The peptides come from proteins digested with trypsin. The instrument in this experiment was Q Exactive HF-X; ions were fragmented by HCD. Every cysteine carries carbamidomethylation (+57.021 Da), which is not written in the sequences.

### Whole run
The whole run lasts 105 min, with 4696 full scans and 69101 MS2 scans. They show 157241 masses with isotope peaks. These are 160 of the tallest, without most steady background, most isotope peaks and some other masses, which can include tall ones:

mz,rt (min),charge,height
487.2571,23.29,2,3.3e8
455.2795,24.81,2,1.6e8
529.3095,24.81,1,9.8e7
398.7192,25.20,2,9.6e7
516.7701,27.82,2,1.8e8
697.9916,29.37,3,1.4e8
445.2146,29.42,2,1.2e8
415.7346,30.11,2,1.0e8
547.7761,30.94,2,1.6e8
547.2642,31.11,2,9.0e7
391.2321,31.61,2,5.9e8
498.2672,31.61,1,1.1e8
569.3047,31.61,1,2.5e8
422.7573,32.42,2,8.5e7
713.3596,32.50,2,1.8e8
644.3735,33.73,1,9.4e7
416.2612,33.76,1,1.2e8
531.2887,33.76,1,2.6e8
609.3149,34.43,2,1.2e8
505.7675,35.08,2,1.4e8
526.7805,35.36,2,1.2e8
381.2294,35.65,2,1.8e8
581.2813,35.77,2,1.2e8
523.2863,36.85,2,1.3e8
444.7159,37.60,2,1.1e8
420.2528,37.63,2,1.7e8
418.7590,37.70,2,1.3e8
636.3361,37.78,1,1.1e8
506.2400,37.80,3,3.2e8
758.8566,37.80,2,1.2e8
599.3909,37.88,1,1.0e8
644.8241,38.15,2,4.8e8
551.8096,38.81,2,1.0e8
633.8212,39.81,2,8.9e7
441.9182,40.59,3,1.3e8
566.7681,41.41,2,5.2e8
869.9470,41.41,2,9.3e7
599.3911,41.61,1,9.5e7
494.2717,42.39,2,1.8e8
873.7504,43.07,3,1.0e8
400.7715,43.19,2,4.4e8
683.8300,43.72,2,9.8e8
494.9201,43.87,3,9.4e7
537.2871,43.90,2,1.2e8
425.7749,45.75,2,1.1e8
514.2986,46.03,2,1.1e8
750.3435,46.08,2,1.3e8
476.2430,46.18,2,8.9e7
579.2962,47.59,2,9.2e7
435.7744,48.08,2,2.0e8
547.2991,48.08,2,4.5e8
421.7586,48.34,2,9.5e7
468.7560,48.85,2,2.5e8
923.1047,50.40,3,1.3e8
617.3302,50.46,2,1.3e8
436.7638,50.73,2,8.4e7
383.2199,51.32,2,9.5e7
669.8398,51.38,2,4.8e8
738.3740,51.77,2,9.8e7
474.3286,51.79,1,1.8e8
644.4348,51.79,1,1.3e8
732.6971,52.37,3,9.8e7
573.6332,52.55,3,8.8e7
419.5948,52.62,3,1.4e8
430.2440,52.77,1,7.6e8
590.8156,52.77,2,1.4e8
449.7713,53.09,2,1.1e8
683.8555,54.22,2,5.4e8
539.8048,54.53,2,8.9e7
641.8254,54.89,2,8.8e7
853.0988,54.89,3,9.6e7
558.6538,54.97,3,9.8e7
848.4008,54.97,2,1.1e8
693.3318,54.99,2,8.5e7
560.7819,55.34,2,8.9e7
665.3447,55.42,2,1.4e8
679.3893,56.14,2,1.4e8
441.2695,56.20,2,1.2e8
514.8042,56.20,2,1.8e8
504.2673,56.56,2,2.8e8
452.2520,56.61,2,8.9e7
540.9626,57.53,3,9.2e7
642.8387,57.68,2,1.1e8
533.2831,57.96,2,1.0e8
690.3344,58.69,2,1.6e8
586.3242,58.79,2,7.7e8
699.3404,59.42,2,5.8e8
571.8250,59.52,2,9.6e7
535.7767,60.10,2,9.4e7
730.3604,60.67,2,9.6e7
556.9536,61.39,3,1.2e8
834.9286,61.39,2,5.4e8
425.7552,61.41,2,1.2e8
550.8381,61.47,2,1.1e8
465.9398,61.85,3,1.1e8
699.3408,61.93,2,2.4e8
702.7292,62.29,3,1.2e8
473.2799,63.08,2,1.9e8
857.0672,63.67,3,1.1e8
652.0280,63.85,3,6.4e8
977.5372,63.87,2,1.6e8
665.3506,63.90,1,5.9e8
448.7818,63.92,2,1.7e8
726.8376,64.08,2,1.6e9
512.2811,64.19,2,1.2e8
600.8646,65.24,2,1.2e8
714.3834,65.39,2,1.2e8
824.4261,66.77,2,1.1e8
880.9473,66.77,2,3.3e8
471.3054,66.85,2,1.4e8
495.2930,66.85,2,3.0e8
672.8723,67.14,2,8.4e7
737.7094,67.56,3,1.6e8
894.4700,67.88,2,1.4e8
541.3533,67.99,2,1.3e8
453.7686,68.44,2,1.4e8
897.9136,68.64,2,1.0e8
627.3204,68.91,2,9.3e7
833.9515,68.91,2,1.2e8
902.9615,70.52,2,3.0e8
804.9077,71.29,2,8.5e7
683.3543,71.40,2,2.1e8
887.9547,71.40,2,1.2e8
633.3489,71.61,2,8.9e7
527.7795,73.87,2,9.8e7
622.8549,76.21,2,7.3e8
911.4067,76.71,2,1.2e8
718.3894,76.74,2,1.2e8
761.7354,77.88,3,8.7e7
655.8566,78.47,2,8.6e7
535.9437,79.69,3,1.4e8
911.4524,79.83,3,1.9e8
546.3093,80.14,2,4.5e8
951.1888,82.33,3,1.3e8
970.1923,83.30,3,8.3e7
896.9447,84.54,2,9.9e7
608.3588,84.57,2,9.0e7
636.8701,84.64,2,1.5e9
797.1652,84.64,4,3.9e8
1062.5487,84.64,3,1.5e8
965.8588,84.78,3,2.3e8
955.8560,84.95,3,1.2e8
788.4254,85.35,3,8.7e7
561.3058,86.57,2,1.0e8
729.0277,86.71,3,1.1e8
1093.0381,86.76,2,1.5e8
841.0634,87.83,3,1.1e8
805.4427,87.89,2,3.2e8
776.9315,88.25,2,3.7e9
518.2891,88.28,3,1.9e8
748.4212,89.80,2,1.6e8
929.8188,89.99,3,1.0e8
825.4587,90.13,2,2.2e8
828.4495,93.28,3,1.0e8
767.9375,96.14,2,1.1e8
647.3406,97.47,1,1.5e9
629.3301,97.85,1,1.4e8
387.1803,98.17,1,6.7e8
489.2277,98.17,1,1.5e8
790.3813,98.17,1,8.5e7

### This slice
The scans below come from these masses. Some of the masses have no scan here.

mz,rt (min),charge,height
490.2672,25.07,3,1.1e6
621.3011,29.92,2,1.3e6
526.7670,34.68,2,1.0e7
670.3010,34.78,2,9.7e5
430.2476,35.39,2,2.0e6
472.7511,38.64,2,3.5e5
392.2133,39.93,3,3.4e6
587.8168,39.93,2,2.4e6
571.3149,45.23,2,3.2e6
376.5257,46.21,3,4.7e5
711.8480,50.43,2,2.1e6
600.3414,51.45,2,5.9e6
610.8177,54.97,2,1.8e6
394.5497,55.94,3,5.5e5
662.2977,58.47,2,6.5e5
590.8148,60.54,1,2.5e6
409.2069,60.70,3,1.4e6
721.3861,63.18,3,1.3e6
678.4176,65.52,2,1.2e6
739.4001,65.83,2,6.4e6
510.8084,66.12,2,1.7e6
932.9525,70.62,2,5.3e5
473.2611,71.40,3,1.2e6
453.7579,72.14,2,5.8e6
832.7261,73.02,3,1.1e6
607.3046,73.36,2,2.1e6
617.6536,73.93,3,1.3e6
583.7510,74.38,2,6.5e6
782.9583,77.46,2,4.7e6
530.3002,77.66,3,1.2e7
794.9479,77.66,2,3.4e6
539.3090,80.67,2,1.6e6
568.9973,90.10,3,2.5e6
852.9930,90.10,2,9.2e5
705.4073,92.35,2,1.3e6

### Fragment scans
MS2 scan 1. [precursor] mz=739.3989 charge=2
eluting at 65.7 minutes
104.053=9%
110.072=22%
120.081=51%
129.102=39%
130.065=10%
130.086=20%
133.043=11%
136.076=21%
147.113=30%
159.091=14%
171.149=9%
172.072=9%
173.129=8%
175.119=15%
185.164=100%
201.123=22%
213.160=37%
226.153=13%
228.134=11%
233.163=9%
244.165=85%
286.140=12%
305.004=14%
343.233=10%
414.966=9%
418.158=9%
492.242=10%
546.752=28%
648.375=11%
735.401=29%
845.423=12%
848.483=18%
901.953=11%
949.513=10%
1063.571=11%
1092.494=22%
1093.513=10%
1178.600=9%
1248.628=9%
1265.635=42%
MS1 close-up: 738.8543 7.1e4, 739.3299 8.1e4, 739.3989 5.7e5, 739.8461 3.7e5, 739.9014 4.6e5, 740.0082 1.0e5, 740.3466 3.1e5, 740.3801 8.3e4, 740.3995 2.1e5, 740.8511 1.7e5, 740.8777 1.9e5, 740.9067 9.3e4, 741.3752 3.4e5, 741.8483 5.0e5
Identified fragments:
immonium F	120.081
y1-H2O	129.102
y1-NH3	130.086
y1	147.113
int LS-CO	173.129
a2	185.164
int LS	201.123
b2	213.160
y2-H2O	226.153
y2	244.165
y3	343.233
int SDNT	418.158
y6	648.375
y7	735.401
y8	848.483
y10	1063.571
y11	1178.600
y12	1265.635
Candidate: VLSDNTLSASFVPK (0.99)

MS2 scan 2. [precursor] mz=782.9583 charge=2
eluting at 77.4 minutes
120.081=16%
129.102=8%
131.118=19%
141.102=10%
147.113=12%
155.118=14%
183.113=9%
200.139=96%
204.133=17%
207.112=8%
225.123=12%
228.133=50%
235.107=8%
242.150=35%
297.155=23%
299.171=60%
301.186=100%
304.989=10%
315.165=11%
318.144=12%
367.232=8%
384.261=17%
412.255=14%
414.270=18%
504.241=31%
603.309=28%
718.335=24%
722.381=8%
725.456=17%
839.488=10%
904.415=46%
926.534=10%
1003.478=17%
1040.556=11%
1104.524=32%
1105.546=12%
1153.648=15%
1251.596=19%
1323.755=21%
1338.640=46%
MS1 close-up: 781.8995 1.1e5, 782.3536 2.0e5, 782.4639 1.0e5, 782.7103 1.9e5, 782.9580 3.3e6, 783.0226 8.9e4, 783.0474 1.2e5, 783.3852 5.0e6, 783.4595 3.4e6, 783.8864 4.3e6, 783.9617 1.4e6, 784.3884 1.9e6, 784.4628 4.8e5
Identified fragments:
y1-H2O	129.102
y1	147.113
y2	204.133
b2-NH3	225.123
b2	242.150
int LNS-H2O	297.155
b3	299.171
y3	301.186
int LNS	315.165
a4	384.261
b4	412.255
y4	414.270
y7	725.456
y8	839.488
y9	926.534
y10	1040.556
y11	1153.648
y13	1323.755
Candidate: LQGLLNSNPLTLPGK (0.99)

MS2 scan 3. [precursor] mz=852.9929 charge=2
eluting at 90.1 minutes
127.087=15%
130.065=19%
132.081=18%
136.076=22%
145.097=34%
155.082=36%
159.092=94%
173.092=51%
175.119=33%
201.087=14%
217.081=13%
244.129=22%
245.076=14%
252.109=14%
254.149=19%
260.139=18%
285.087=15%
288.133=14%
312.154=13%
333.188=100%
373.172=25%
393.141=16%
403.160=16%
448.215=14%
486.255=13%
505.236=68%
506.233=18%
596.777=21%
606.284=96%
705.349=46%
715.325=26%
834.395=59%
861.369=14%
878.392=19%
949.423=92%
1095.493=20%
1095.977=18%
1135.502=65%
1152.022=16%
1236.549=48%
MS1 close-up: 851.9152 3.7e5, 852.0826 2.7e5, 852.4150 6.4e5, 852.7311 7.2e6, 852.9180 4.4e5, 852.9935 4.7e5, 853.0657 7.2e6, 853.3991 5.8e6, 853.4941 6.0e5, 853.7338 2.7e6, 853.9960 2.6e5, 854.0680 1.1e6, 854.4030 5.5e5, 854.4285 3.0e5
Identified fragments: no ion series assigned
Candidate: not identified

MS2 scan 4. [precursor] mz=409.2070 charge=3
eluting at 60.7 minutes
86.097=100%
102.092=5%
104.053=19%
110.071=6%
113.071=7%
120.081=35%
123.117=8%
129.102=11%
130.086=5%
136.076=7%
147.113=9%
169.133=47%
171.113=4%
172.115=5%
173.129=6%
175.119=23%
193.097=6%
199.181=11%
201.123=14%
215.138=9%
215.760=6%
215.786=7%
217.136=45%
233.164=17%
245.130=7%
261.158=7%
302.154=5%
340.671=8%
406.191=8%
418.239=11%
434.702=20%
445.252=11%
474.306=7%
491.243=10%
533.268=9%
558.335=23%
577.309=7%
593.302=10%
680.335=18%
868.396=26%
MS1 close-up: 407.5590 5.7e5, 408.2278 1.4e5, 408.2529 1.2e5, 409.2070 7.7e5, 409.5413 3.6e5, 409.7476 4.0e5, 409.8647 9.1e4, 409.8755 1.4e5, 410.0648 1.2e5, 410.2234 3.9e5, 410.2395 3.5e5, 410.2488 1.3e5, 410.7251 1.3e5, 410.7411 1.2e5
Identified fragments:
immonium L/I	86.097
immonium M	104.053
immonium F	120.081
int IG	171.113
y1	175.119
a2	217.136
b2	245.130
int MIG	302.154
y5++	340.671
y6++	406.191
y3	418.239
y7++	434.702
y8++	491.243
y4	533.268
y5	680.335
y7	868.396
Candidate: LMIGMFDKDR (0.99)

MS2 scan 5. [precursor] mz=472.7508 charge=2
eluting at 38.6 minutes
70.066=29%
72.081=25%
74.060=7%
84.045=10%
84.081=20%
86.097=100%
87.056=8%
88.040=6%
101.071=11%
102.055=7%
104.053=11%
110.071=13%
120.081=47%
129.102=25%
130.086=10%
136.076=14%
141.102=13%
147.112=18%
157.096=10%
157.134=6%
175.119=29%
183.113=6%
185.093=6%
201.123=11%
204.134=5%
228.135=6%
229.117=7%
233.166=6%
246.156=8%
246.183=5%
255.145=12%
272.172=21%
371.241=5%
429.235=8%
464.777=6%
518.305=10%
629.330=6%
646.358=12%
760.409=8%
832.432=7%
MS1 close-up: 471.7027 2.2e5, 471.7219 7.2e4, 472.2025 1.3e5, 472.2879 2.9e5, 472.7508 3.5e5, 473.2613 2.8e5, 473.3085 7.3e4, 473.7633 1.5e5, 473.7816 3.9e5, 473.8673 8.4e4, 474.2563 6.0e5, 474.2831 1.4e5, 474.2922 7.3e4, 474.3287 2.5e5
Identified fragments:
immonium P	70.066
immonium V	72.081
immonium Q-NH3	84.045
immonium N	87.056
immonium Q	101.071
immonium F	120.081
a2	157.096
y1	175.119
b2	185.093
y2-NH3	255.145
y2	272.172
y3	371.241
y7++	429.235
y4	518.305
y5	646.358
y6	760.409
Candidate: SPNQFVPR (0.99)

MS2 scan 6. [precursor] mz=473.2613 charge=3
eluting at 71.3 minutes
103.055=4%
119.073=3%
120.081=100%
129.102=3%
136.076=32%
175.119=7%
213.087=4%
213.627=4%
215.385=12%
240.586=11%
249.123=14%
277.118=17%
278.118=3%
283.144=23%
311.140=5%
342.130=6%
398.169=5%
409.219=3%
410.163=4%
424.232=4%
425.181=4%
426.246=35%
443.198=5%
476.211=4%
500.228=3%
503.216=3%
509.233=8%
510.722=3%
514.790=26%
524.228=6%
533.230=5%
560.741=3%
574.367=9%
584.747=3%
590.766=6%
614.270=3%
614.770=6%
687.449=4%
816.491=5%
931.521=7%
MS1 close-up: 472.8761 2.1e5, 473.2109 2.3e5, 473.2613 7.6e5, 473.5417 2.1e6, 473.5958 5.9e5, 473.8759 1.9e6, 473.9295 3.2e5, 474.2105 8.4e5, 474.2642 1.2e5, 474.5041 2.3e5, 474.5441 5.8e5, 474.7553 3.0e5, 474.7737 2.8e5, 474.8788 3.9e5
Identified fragments:
immonium F	120.081
y1	175.119
int PD	213.087
a2	249.123
b2	277.118
int PDE	342.130
y9++	514.790
y5	574.367
y6	687.449
y7	816.491
y8	931.521
Candidate: FEIPDELSALKR (0.99)

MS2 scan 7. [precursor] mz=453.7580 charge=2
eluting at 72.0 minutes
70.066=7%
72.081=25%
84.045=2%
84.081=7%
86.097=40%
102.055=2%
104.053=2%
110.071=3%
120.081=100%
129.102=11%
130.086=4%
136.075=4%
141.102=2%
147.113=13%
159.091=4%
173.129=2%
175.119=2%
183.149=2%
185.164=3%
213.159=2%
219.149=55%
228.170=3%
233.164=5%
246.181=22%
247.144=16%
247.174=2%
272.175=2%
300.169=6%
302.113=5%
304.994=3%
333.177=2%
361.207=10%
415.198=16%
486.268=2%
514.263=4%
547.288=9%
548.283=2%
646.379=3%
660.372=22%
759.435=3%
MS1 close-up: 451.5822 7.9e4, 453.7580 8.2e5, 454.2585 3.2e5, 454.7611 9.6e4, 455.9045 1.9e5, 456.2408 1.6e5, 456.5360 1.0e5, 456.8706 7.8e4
Identified fragments:
immonium V	72.081
immonium K-NH3	84.081
immonium L/I	86.097
immonium F	120.081
y1-H2O	129.102
y1-NH3	130.086
y1	147.113
immonium W	159.091
int VI-CO	185.164
int VI	213.159
a2	219.149
y2-H2O	228.170
y2	246.181
b2	247.144
int IW-CO	272.175
int IW	300.169
int WD	302.113
y3	361.207
int IWD	415.198
int VIWD	514.263
y4	547.288
y5	660.372
y6	759.435
Candidate: FVIWDVK (0.95)

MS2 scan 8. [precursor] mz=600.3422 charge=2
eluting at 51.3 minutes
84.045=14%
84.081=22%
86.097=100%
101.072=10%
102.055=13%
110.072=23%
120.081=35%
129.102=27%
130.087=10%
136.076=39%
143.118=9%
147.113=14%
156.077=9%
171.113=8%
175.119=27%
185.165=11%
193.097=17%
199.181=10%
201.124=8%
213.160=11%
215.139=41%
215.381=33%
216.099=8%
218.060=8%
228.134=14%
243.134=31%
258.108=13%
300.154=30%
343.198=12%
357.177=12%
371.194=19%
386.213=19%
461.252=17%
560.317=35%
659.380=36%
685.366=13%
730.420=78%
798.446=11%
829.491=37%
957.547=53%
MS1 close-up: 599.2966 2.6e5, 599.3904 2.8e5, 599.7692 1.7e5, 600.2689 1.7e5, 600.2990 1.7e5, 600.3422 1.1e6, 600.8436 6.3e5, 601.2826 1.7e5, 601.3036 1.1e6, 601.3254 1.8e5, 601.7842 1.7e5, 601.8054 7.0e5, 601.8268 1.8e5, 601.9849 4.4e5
Identified fragments: no ion series assigned
Candidate: no reliable match

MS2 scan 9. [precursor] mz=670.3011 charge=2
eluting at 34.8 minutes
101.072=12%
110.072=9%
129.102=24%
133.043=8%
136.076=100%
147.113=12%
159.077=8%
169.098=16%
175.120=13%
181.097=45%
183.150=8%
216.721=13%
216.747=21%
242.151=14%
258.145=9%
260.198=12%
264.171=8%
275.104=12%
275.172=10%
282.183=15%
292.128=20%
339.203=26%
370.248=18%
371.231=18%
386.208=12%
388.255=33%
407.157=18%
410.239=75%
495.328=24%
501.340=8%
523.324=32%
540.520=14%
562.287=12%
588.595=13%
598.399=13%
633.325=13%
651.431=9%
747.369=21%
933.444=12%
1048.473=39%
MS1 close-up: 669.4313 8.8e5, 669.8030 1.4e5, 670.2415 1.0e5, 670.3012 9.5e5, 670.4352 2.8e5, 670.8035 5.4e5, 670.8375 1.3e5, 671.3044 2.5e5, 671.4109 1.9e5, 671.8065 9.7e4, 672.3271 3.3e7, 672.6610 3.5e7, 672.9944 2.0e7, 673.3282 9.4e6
Identified fragments: no ion series assigned
Candidate: unknown

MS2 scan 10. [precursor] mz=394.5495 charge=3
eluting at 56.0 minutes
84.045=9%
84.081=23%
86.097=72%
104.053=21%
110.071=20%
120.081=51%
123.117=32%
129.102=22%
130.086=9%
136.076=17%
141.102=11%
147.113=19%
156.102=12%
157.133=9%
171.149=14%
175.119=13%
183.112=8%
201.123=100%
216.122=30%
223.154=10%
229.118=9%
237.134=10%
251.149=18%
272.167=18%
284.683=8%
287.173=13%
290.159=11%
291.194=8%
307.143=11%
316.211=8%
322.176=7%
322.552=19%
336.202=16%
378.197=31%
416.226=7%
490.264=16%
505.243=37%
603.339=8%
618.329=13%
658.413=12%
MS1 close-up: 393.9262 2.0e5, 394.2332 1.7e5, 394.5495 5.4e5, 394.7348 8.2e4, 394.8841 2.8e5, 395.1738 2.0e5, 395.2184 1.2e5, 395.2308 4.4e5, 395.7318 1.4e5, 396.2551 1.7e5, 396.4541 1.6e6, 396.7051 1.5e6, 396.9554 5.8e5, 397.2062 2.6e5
Identified fragments:
immonium K-NH3	84.081
immonium L/I	86.097
immonium H	110.071
y1-H2O	129.102
y1-NH3	130.086
y1	147.113
a2	201.123
int HL-CO	223.154
b2	229.118
int VH	237.134
int HL	251.149
y2	307.143
int VVH	336.202
y6++	378.197
y4	505.243
y5	618.329
Candidate: DIVVHLPTCK (0.50); or DLVVHLPTCK (0.50)
The I/L forms fit the peaks equally well.

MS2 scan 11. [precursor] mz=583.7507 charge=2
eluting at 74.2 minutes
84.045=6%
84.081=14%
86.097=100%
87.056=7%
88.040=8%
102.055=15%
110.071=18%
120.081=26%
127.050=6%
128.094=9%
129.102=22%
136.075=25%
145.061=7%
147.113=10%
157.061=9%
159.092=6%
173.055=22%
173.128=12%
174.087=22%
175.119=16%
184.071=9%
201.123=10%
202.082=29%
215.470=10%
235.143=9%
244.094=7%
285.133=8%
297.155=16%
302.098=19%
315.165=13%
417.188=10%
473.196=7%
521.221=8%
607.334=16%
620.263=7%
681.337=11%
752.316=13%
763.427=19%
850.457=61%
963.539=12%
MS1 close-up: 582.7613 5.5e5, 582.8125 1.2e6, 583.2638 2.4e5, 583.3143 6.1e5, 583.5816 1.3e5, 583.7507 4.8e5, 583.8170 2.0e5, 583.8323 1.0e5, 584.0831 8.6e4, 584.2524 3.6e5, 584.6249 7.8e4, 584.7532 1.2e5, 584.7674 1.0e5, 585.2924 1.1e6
Identified fragments:
immonium E-H2O	84.045
immonium L/I	86.097
immonium D	88.040
immonium E	102.055
immonium H	110.071
immonium F	120.081
a2	145.061
b2	173.055
b3	302.098
y4	417.188
int GMFH	473.196
y7	752.316
Candidate: GDELGMFHFGG (0.75); or another sequence or form (0.25)

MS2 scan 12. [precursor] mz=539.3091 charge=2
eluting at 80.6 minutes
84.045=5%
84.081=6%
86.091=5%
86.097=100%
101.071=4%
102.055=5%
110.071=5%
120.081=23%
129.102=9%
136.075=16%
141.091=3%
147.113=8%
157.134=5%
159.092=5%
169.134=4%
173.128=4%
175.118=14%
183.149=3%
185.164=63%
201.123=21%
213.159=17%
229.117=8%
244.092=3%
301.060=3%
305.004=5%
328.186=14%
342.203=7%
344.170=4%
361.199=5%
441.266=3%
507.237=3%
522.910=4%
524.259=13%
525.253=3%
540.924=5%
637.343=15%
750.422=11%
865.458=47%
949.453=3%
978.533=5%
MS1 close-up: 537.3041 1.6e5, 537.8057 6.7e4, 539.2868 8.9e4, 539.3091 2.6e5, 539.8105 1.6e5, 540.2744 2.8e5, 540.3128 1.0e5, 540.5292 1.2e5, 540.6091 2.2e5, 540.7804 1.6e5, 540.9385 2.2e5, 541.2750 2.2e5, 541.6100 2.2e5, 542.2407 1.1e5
Identified fragments:
immonium L/I	86.097
immonium Y	136.075
immonium W	159.092
y1	175.118
a2	185.164
int ID-CO	201.123
b2	213.159
int ID	229.117
b3	328.186
int IDL	342.203
y2-NH3	344.170
y2	361.199
b4	441.266
y3-NH3	507.237
y3	524.259
y4	637.343
y5	750.422
y6	865.458
y7	978.533
Candidate: VIDLIYWR (0.99)

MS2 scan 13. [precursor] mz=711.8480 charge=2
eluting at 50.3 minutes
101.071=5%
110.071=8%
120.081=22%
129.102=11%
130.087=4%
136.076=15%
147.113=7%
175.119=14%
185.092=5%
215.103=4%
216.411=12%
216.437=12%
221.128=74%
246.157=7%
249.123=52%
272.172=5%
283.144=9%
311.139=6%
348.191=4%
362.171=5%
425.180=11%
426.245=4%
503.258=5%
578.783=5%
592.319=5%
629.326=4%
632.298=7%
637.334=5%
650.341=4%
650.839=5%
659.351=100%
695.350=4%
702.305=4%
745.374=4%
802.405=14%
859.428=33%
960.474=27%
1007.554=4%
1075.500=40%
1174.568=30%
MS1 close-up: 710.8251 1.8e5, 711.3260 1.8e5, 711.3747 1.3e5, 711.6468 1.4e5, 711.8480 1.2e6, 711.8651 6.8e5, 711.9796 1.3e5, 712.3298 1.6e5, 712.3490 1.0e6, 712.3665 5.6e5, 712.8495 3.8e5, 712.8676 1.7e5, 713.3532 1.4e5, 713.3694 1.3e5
Identified fragments:
immonium Q	101.071
immonium F	120.081
y1	175.119
int VD	215.103
a2	221.128
y2	246.157
b2	249.123
b3	348.191
int FVD	362.171
y4	503.258
y11-H2O++	578.783
y5	632.298
y7	802.405
y8	859.428
y9	960.474
y10	1075.500
y11	1174.568
Candidate: TFVDTGGIEQEAR (0.99)

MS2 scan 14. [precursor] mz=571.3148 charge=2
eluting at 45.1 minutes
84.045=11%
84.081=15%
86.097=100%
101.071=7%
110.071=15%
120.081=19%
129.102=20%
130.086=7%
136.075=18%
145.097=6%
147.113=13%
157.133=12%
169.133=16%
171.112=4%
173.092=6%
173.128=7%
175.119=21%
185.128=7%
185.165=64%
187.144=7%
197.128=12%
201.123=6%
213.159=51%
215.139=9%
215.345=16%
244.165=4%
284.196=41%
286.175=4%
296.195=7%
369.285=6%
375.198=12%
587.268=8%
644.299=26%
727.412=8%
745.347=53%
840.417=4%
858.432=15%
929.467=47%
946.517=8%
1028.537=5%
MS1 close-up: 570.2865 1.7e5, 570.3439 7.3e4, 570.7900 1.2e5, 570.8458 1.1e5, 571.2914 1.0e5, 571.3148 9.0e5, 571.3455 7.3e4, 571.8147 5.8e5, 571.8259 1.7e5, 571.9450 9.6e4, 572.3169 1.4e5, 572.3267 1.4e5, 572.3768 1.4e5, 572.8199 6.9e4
Identified fragments:
immonium E-H2O	84.045
immonium L/I	86.097
int AI-CO	157.133
int VA	171.112
y1	175.119
int AI	185.128
a2	185.165
int IT-CO	187.144
int IT-H2O	197.128
b2	213.159
int IT	215.139
b3	284.196
int AIT	286.175
y3	375.198
y6	644.299
y7	745.347
y8-H2O	840.417
y8	858.432
y9	929.467
y10	1028.537
Candidate: IVAITGPDAER (0.99)

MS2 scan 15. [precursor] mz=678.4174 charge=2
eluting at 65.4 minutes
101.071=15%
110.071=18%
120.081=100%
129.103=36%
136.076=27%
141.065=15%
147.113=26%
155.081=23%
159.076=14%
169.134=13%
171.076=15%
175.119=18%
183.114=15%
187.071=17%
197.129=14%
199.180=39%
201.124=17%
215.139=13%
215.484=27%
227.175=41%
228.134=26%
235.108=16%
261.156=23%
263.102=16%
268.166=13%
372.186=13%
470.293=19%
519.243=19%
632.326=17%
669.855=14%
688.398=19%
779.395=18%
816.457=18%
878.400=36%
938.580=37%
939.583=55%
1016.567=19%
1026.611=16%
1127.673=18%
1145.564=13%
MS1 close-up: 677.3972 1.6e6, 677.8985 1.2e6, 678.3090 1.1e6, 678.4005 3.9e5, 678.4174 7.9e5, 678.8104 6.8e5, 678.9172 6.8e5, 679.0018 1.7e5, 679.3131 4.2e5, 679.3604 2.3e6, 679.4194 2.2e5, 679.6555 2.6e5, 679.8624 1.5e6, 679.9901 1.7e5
Identified fragments:
immonium Q	101.071
y1-H2O	129.103
y1	147.113
a2	199.180
y2-NH3	201.124
b2	227.175
y7	688.398
y8	816.457
y10	1016.567
Candidate: LLLTVQGQALTAK (0.90)

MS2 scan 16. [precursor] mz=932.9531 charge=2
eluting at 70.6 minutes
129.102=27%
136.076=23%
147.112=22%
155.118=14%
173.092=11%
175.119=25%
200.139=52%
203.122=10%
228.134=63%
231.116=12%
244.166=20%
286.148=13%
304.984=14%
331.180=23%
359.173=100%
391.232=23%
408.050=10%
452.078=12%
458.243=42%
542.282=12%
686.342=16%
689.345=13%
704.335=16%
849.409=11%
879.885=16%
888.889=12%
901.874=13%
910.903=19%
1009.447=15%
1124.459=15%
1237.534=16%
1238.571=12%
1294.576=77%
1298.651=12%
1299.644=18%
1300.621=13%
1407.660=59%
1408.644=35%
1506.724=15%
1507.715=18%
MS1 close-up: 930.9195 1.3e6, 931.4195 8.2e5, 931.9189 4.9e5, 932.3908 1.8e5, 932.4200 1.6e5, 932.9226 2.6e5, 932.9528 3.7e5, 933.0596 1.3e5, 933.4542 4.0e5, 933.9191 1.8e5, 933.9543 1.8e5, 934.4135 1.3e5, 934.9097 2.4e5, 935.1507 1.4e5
Identified fragments: no ion series assigned
Candidate: unassigned

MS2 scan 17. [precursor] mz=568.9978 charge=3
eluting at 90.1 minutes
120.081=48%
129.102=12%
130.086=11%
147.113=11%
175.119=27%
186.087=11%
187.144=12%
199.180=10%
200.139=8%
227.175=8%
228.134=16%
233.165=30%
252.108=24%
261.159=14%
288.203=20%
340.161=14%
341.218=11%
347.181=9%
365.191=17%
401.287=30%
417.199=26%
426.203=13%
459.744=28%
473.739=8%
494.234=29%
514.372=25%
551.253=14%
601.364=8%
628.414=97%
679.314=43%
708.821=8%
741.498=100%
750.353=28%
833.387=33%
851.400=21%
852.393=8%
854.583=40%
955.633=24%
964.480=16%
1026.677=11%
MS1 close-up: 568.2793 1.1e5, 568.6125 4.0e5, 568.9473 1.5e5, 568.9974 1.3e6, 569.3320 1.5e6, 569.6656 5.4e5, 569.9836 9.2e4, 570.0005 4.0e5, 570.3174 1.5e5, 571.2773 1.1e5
Identified fragments:
y1	175.119
int GQ	186.087
int LL-CO	199.180
int NI-CO	200.139
int LL	227.175
int NI	228.134
b2	252.108
y2	288.203
b6++	340.161
int LLN	341.218
b3-H2O	347.181
b3	365.191
y3	401.287
b8-H2O++	417.199
b8++	426.203
b9-H2O++	473.739
b4	494.234
y4	514.372
b5	551.253
y5	628.414
b6	679.314
y6	741.498
b7	750.353
b8-H2O	833.387
b8	851.400
y7	854.583
y8	955.633
b9	964.480
Candidate: HNIEGQATLLNLLLR (0.99)

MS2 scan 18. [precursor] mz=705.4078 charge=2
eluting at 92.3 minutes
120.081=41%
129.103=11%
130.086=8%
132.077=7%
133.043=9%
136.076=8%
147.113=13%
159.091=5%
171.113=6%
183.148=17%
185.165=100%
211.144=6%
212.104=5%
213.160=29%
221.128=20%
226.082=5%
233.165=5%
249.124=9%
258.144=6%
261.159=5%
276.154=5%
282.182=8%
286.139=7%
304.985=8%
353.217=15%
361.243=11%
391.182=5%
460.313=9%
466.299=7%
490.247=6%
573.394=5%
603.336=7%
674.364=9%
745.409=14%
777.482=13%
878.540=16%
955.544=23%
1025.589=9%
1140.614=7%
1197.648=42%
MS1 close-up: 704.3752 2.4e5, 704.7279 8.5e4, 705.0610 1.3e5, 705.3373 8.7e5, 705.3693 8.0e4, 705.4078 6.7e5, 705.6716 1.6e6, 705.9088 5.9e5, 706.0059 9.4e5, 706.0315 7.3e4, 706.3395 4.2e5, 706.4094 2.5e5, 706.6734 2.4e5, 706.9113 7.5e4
Identified fragments:
immonium F	120.081
y1-H2O	129.103
y1-NH3	130.086
y1	147.113
int IG	171.113
a2	185.165
b2	213.160
int FT-CO	221.128
int FL-CO	233.165
int FT	249.124
int FL	261.159
int IGD	286.139
y3	361.243
y4	460.313
y5	573.394
y7	777.482
y8	878.540
y9	1025.589
y10	1140.614
y11	1197.648
Candidate: VIGDFTGFLVTLK (0.99)

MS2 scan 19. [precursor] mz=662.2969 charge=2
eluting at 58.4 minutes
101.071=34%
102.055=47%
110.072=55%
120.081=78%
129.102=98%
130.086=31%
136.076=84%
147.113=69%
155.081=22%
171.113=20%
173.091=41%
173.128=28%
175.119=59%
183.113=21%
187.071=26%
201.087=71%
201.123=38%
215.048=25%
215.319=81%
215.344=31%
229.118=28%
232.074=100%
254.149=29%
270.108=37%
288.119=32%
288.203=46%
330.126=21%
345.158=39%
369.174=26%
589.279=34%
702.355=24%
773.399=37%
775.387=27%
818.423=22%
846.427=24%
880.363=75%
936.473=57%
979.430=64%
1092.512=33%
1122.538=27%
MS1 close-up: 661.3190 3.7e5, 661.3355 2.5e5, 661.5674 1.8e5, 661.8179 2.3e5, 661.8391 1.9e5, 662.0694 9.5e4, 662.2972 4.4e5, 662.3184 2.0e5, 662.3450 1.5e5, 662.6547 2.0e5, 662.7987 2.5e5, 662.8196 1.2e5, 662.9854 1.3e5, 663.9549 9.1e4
Identified fragments:
immonium E	102.055
y1	175.119
b2	232.074
y2	288.203
b3	345.158
y7	880.363
y8	979.430
y9	1092.512
Candidate: ACIVGEMCDLR (0.99)

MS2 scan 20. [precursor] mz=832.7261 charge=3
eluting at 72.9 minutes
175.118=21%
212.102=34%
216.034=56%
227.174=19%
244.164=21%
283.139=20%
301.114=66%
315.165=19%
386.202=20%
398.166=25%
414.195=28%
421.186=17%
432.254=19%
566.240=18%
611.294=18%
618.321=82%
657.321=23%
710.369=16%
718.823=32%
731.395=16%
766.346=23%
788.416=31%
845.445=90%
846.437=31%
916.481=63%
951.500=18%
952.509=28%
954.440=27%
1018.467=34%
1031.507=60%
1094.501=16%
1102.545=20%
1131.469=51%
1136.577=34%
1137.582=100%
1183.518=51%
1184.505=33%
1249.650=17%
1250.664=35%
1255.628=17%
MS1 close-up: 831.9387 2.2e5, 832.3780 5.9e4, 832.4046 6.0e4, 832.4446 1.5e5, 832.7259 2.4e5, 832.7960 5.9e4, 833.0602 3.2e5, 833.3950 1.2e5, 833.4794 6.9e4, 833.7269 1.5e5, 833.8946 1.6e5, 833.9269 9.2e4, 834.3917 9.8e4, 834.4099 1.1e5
Identified fragments:
y1	175.118
int PN	212.102
int PNA	283.139
int NAD	301.114
y8-NH3++	386.202
int DPNA	398.166
b7++	421.186
y4	432.254
y6	618.321
y14++	657.321
y7	731.395
y8	788.416
y9	845.445
y10	916.481
b8	954.440
y11	1031.507
y12	1102.545
b10	1183.518
Candidate: MDLAHSWLNDPNADAGGLGESAVR (0.99)

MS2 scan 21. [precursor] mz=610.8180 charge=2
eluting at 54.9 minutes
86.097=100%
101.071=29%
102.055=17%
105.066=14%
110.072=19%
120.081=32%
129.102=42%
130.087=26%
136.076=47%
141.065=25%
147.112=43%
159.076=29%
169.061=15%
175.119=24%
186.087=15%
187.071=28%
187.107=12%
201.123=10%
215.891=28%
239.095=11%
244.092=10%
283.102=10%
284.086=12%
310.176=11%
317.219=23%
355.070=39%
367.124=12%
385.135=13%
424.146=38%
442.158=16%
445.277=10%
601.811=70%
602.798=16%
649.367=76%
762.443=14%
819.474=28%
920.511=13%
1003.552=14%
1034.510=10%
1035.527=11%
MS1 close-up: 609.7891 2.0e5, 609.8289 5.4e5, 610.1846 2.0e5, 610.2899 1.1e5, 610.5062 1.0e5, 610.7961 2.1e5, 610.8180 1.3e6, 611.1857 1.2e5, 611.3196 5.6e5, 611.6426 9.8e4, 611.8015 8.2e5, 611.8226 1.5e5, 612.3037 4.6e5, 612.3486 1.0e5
Identified fragments:
immonium L/I	86.097
a1	101.071
immonium F	120.081
y1-H2O	129.102
y1-NH3	130.087
int TG-H2O	141.065
y1	147.112
int TG	159.076
b2-NH3	169.061
b2	186.087
b3-H2O	283.102
b3-NH3	284.086
y3	317.219
b4-NH3	385.135
b5-NH3	442.158
y4	445.277
p-H2O++	601.811
y6	649.367
y7	762.443
y8	819.474
y9	920.511
y10	1035.527
Candidate: QGDTGLGFQGLK (0.99)

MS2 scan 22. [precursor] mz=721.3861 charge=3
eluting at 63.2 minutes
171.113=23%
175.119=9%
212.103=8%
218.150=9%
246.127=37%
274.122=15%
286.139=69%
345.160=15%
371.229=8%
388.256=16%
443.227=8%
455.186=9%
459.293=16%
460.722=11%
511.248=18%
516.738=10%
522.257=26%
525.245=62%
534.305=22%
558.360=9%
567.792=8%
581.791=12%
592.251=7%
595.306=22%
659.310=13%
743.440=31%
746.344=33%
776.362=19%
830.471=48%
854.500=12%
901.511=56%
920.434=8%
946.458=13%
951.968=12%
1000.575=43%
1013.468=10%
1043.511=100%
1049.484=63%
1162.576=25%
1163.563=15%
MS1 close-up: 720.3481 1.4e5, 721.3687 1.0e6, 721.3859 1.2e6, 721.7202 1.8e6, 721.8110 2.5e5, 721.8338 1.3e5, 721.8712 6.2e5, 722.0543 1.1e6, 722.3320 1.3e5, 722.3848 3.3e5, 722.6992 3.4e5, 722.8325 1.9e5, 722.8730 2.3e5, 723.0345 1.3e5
Identified fragments:
int VA	171.113
int PN	212.103
y2	218.150
a2	246.127
b2	274.122
b3	345.160
y4-NH3	371.229
y4	388.256
int PNNE	455.186
y5	459.293
b8++	460.722
b9-NH3++	516.738
b9++	525.245
y6	558.360
b10++	581.791
b5	595.306
y8	743.440
y9	830.471
y10	901.511
b8	920.434
y11	1000.575
b9	1049.484
b10	1162.576
Candidate: CLALHPNNEIVASGQVAGLAK (0.99)

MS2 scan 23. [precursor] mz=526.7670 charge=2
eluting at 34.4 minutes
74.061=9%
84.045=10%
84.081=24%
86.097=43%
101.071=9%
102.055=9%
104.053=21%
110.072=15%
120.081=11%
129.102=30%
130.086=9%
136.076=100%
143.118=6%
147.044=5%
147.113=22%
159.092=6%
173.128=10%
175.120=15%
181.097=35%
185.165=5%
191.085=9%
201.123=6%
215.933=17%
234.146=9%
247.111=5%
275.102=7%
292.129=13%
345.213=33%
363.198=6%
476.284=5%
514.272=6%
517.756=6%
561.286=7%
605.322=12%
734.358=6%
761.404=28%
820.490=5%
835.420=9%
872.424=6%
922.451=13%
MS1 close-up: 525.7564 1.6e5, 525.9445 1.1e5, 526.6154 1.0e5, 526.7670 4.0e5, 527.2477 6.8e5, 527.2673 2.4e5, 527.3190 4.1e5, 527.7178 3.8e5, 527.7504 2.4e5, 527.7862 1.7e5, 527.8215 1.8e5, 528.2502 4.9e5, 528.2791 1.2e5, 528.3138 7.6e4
Identified fragments: no ion series assigned
Candidate: no peptide assigned

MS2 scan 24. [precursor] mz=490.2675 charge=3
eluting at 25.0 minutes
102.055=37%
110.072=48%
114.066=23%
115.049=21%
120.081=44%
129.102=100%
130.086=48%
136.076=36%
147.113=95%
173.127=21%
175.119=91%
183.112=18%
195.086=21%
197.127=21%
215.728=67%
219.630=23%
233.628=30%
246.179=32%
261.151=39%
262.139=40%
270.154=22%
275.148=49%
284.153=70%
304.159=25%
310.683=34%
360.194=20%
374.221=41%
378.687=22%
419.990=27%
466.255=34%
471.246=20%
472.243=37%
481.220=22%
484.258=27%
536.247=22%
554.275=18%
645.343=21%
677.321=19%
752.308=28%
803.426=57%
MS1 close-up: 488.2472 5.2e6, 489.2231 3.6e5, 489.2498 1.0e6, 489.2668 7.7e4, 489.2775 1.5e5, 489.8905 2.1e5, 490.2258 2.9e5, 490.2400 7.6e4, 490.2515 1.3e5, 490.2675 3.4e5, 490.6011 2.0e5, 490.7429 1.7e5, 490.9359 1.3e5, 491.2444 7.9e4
Identified fragments:
immonium E	102.055
immonium H	110.072
y1-H2O	129.102
y1-NH3	130.086
y1	147.113
b4++	233.628
y2	246.179
b5-H2O++	275.148
b5++	284.153
b4	466.255
p-H2O+++	484.258
y9	803.426
Candidate: RATHTVGTGGVGEVK (0.90)

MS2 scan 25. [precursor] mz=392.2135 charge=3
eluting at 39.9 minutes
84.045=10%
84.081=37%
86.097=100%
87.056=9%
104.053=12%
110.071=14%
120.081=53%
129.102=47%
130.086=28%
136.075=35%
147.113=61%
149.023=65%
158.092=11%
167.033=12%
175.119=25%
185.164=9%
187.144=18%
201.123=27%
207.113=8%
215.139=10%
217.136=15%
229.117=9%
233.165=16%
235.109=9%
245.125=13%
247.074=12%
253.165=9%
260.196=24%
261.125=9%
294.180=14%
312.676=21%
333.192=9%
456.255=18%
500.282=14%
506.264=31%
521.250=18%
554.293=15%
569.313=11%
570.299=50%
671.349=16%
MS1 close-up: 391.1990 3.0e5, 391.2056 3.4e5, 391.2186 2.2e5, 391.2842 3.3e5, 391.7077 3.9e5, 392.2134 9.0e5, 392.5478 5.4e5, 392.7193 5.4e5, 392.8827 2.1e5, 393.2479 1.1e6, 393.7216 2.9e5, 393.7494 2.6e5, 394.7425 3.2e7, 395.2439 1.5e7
Identified fragments:
immonium E-H2O	84.045
immonium K-NH3	84.081
immonium L/I	86.097
immonium N	87.056
immonium M	104.053
y1-H2O	129.102
y1-NH3	130.086
y1	147.113
y4-NH3++	245.125
b2-NH3	253.165
y2	260.196
b4	456.255
y4	506.264
b5	570.299
Candidate: IRGENVDMLK (0.95)

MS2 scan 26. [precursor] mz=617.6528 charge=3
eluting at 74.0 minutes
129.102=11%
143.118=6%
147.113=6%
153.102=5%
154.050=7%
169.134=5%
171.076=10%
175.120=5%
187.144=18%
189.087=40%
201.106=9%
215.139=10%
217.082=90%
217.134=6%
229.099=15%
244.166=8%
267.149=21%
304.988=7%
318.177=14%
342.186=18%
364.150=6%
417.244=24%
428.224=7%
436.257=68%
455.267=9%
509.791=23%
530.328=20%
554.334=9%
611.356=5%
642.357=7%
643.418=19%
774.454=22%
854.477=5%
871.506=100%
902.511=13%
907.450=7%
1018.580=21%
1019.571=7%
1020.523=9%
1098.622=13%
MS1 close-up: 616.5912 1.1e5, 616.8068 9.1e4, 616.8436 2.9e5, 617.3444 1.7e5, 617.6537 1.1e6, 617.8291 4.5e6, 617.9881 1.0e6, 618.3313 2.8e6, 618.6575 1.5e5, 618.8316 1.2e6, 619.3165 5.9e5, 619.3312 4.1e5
Identified fragments:
y1-H2O	129.102
y1	147.113
a2	267.149
y4	428.224
y6	642.357
y8	902.511
y10	1098.622
Candidate: FFGGTN[Deamidated]QPVFLTIHGSK (0.65); or FFGGTNQ[Deamidated]PVFLTIHGSK (0.15); or another sequence or form (0.20)

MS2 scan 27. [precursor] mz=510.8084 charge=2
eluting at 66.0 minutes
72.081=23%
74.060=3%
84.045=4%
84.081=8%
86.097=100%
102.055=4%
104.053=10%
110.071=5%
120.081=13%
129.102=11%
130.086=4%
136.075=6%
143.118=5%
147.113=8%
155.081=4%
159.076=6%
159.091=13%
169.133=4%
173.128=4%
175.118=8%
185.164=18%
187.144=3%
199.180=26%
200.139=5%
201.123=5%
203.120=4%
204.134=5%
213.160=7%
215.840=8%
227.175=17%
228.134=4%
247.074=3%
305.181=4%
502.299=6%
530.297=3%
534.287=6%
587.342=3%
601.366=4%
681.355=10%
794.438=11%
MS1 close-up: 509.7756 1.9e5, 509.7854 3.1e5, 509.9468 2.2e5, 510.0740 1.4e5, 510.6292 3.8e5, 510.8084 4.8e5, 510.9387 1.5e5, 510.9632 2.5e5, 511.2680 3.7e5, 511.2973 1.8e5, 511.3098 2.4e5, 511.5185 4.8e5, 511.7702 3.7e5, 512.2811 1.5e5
Identified fragments:
immonium T	74.060
immonium K-NH3	84.081
immonium L/I	86.097
immonium F	120.081
y1-H2O	129.102
y1-NH3	130.086
y1	147.113
int SA	159.076
a2	199.180
y2	204.134
b2	227.175
y3	305.181
p-NH3++	502.299
y6	534.287
y7	681.355
y8	794.438
Candidate: ILIFSAATGK (0.99)

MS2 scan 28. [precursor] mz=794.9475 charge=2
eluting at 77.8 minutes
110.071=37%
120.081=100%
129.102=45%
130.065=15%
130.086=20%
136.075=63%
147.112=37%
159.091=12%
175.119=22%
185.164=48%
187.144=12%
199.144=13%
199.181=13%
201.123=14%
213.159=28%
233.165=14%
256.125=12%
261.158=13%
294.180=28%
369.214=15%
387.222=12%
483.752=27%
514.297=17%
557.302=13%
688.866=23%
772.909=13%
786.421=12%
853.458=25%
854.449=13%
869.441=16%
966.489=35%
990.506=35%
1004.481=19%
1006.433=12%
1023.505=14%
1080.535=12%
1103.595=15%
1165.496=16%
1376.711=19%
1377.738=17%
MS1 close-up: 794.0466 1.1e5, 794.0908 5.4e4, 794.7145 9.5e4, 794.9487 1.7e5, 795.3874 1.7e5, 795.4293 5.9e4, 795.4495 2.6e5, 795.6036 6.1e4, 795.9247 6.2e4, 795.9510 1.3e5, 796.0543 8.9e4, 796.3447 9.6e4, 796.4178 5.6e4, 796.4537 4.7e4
Identified fragments:
immonium H	110.071
immonium F	120.081
y1-H2O	129.102
y1-NH3	130.086
y1	147.112
a2	185.164
int IS	201.123
b2	213.159
y2	294.180
b4-H2O	369.214
b4	387.222
y12++	688.866
p-NH3++	786.421
y7	853.458
y8	990.506
y9	1103.595
Candidate: VISSVLHFGNLQFK (0.99)

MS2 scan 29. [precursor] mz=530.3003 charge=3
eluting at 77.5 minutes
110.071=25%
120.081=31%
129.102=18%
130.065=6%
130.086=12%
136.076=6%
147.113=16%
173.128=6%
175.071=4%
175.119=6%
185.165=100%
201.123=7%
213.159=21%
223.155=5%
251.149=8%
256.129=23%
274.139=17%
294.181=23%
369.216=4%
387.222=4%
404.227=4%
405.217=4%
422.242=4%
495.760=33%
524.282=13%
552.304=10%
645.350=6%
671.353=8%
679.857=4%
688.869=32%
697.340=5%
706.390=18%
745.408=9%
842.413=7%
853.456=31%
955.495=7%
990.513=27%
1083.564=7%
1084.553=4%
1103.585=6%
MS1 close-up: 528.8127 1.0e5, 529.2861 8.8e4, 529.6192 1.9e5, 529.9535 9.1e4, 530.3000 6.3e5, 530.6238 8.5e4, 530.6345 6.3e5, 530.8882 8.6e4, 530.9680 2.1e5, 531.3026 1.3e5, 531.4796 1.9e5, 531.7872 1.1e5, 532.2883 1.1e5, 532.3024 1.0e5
Same neutral mass as scan 28, in a different charge state and at about the same time. Recurring here: scan 28's b2, b4, y1, y2, y7, y8, y9 and y12++.
Identified fragments:
immonium H	110.071
immonium F	120.081
y1-H2O	129.102
y1-NH3	130.086
y1	147.113
int IS-CO	173.128
int SS	175.071
a2	185.165
int IS	201.123
b2	213.159
int LH-CO	223.155
int LH	251.149
int SSV-H2O	256.129
int SSV	274.139
y2	294.181
b4-H2O	369.216
b4	387.222
y3-H2O	404.227
y3-NH3	405.217
y3	422.242
y8++	495.760
y9++	552.304
y11++	645.350
y12-H2O++	679.857
y12++	688.869
y6	706.390
y13++	745.408
y7	853.456
y8	990.513
y9	1103.585
Candidate: VISSVLHFGNLQFK (0.99)

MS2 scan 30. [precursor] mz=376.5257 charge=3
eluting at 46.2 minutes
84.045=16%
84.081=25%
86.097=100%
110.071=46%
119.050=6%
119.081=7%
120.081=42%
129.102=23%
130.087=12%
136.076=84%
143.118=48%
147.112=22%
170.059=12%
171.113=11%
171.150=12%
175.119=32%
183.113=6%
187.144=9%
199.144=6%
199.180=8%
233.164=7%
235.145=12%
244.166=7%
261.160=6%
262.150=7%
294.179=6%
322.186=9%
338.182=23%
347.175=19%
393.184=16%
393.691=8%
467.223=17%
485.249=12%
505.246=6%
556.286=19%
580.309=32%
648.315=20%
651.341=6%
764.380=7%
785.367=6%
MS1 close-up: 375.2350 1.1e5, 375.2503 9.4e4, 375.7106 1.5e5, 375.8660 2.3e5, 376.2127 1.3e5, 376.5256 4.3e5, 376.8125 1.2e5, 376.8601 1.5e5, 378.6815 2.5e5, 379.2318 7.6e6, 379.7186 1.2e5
Identified fragments:
immonium Q-NH3	84.045
immonium L/I	86.097
immonium H	110.071
immonium F	120.081
immonium Y	136.076
y1	175.119
y2	322.186
y5++	393.184
y3	485.249
y7-NH3++	505.246
y4	648.315
y5	785.367
Candidate: TQLHYYFR (0.99)

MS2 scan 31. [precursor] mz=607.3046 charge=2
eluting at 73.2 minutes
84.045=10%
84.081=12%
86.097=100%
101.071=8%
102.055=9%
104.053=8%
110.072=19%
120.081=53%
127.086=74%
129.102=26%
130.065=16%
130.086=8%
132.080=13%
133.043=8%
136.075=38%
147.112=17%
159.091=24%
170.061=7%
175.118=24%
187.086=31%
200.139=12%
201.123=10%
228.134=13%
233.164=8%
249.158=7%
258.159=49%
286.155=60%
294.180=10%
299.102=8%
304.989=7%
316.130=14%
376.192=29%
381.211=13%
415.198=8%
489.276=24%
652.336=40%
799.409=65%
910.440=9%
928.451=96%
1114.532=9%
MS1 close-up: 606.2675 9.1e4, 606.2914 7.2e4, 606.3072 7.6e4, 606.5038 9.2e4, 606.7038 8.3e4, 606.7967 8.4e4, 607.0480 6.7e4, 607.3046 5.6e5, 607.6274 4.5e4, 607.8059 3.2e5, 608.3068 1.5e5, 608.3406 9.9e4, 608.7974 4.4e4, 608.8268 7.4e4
Identified fragments:
immonium E-H2O	84.045
immonium L/I	86.097
immonium E	102.055
immonium F	120.081
immonium Y	136.075
immonium W	159.091
y1	175.118
int IGG	228.134
a2	258.159
b2	286.155
int WE	316.130
y4	376.192
b3	415.198
y5	489.276
y6	652.336
y7	799.409
y8-H2O	910.440
y8	928.451
y9	1114.532
Candidate: VWEFYIGGSR (0.99)

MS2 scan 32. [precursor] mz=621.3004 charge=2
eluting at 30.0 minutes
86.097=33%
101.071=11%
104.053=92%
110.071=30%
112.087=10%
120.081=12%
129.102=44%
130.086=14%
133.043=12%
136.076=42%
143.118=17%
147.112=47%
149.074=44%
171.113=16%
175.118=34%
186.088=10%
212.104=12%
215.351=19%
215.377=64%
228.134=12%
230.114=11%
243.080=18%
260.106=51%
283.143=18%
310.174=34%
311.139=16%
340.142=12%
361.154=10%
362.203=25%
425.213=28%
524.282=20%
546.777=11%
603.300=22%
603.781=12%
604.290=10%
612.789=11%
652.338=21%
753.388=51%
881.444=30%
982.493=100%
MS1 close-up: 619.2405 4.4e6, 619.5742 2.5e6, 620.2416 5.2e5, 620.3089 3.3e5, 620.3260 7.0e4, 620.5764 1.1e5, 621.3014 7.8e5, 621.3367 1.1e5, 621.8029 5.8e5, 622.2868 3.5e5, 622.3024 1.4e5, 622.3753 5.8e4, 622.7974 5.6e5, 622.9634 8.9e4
Identified fragments:
immonium Q	101.071
immonium M	104.053
immonium R-NH3	112.087
immonium Y	136.076
y1	175.118
int QT-H2O	212.104
int QV	228.134
int QT	230.114
b2-NH3	243.080
b2	260.106
b3	361.154
y3	425.213
y4	524.282
y9-H2O++	546.777
p-NH3++	612.789
y5	652.338
y6	753.388
y7	881.444
y8	982.493
Candidate: MQTQTQVYSR (0.99)

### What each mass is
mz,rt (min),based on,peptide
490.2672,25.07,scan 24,RATHTVGTGGVGEVK
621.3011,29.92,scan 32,MQTQTQVYSR
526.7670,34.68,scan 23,unassigned
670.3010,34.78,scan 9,unassigned
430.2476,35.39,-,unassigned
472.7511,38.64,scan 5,SPNQFVPR
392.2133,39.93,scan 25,IRGENVDMLK
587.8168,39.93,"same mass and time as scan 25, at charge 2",IRGENVDMLK
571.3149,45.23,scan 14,IVAITGPDAER
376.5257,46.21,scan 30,TQLHYYFR
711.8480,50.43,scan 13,TFVDTGGIEQEAR
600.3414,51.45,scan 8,unassigned
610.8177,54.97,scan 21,QGDTGLGFQGLK
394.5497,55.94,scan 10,DIVVHLPTCK (I or L uncertain)
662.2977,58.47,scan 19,ACIVGEMCDLR
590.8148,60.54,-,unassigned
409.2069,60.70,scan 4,LMIGMFDKDR
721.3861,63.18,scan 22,CLALHPNNEIVASGQVAGLAK
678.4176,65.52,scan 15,LLLTVQGQALTAK
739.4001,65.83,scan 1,VLSDNTLSASFVPK
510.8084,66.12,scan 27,ILIFSAATGK
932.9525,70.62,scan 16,unassigned
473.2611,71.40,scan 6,FEIPDELSALKR
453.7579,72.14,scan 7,FVIWDVK
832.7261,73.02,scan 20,MDLAHSWLNDPNADAGGLGESAVR
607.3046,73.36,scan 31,VWEFYIGGSR
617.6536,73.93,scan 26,FFGGTN[Deamidated]QPVFLTIHGSK (uncertain)
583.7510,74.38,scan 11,GDELGMFHFGG (uncertain)
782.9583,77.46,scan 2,LQGLLNSNPLTLPGK
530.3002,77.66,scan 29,VISSVLHFGNLQFK
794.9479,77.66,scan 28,VISSVLHFGNLQFK
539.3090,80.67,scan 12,VIDLIYWR
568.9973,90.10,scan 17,HNIEGQATLLNLLLR
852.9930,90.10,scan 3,unassigned
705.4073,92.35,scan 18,VIGDFTGFLVTLK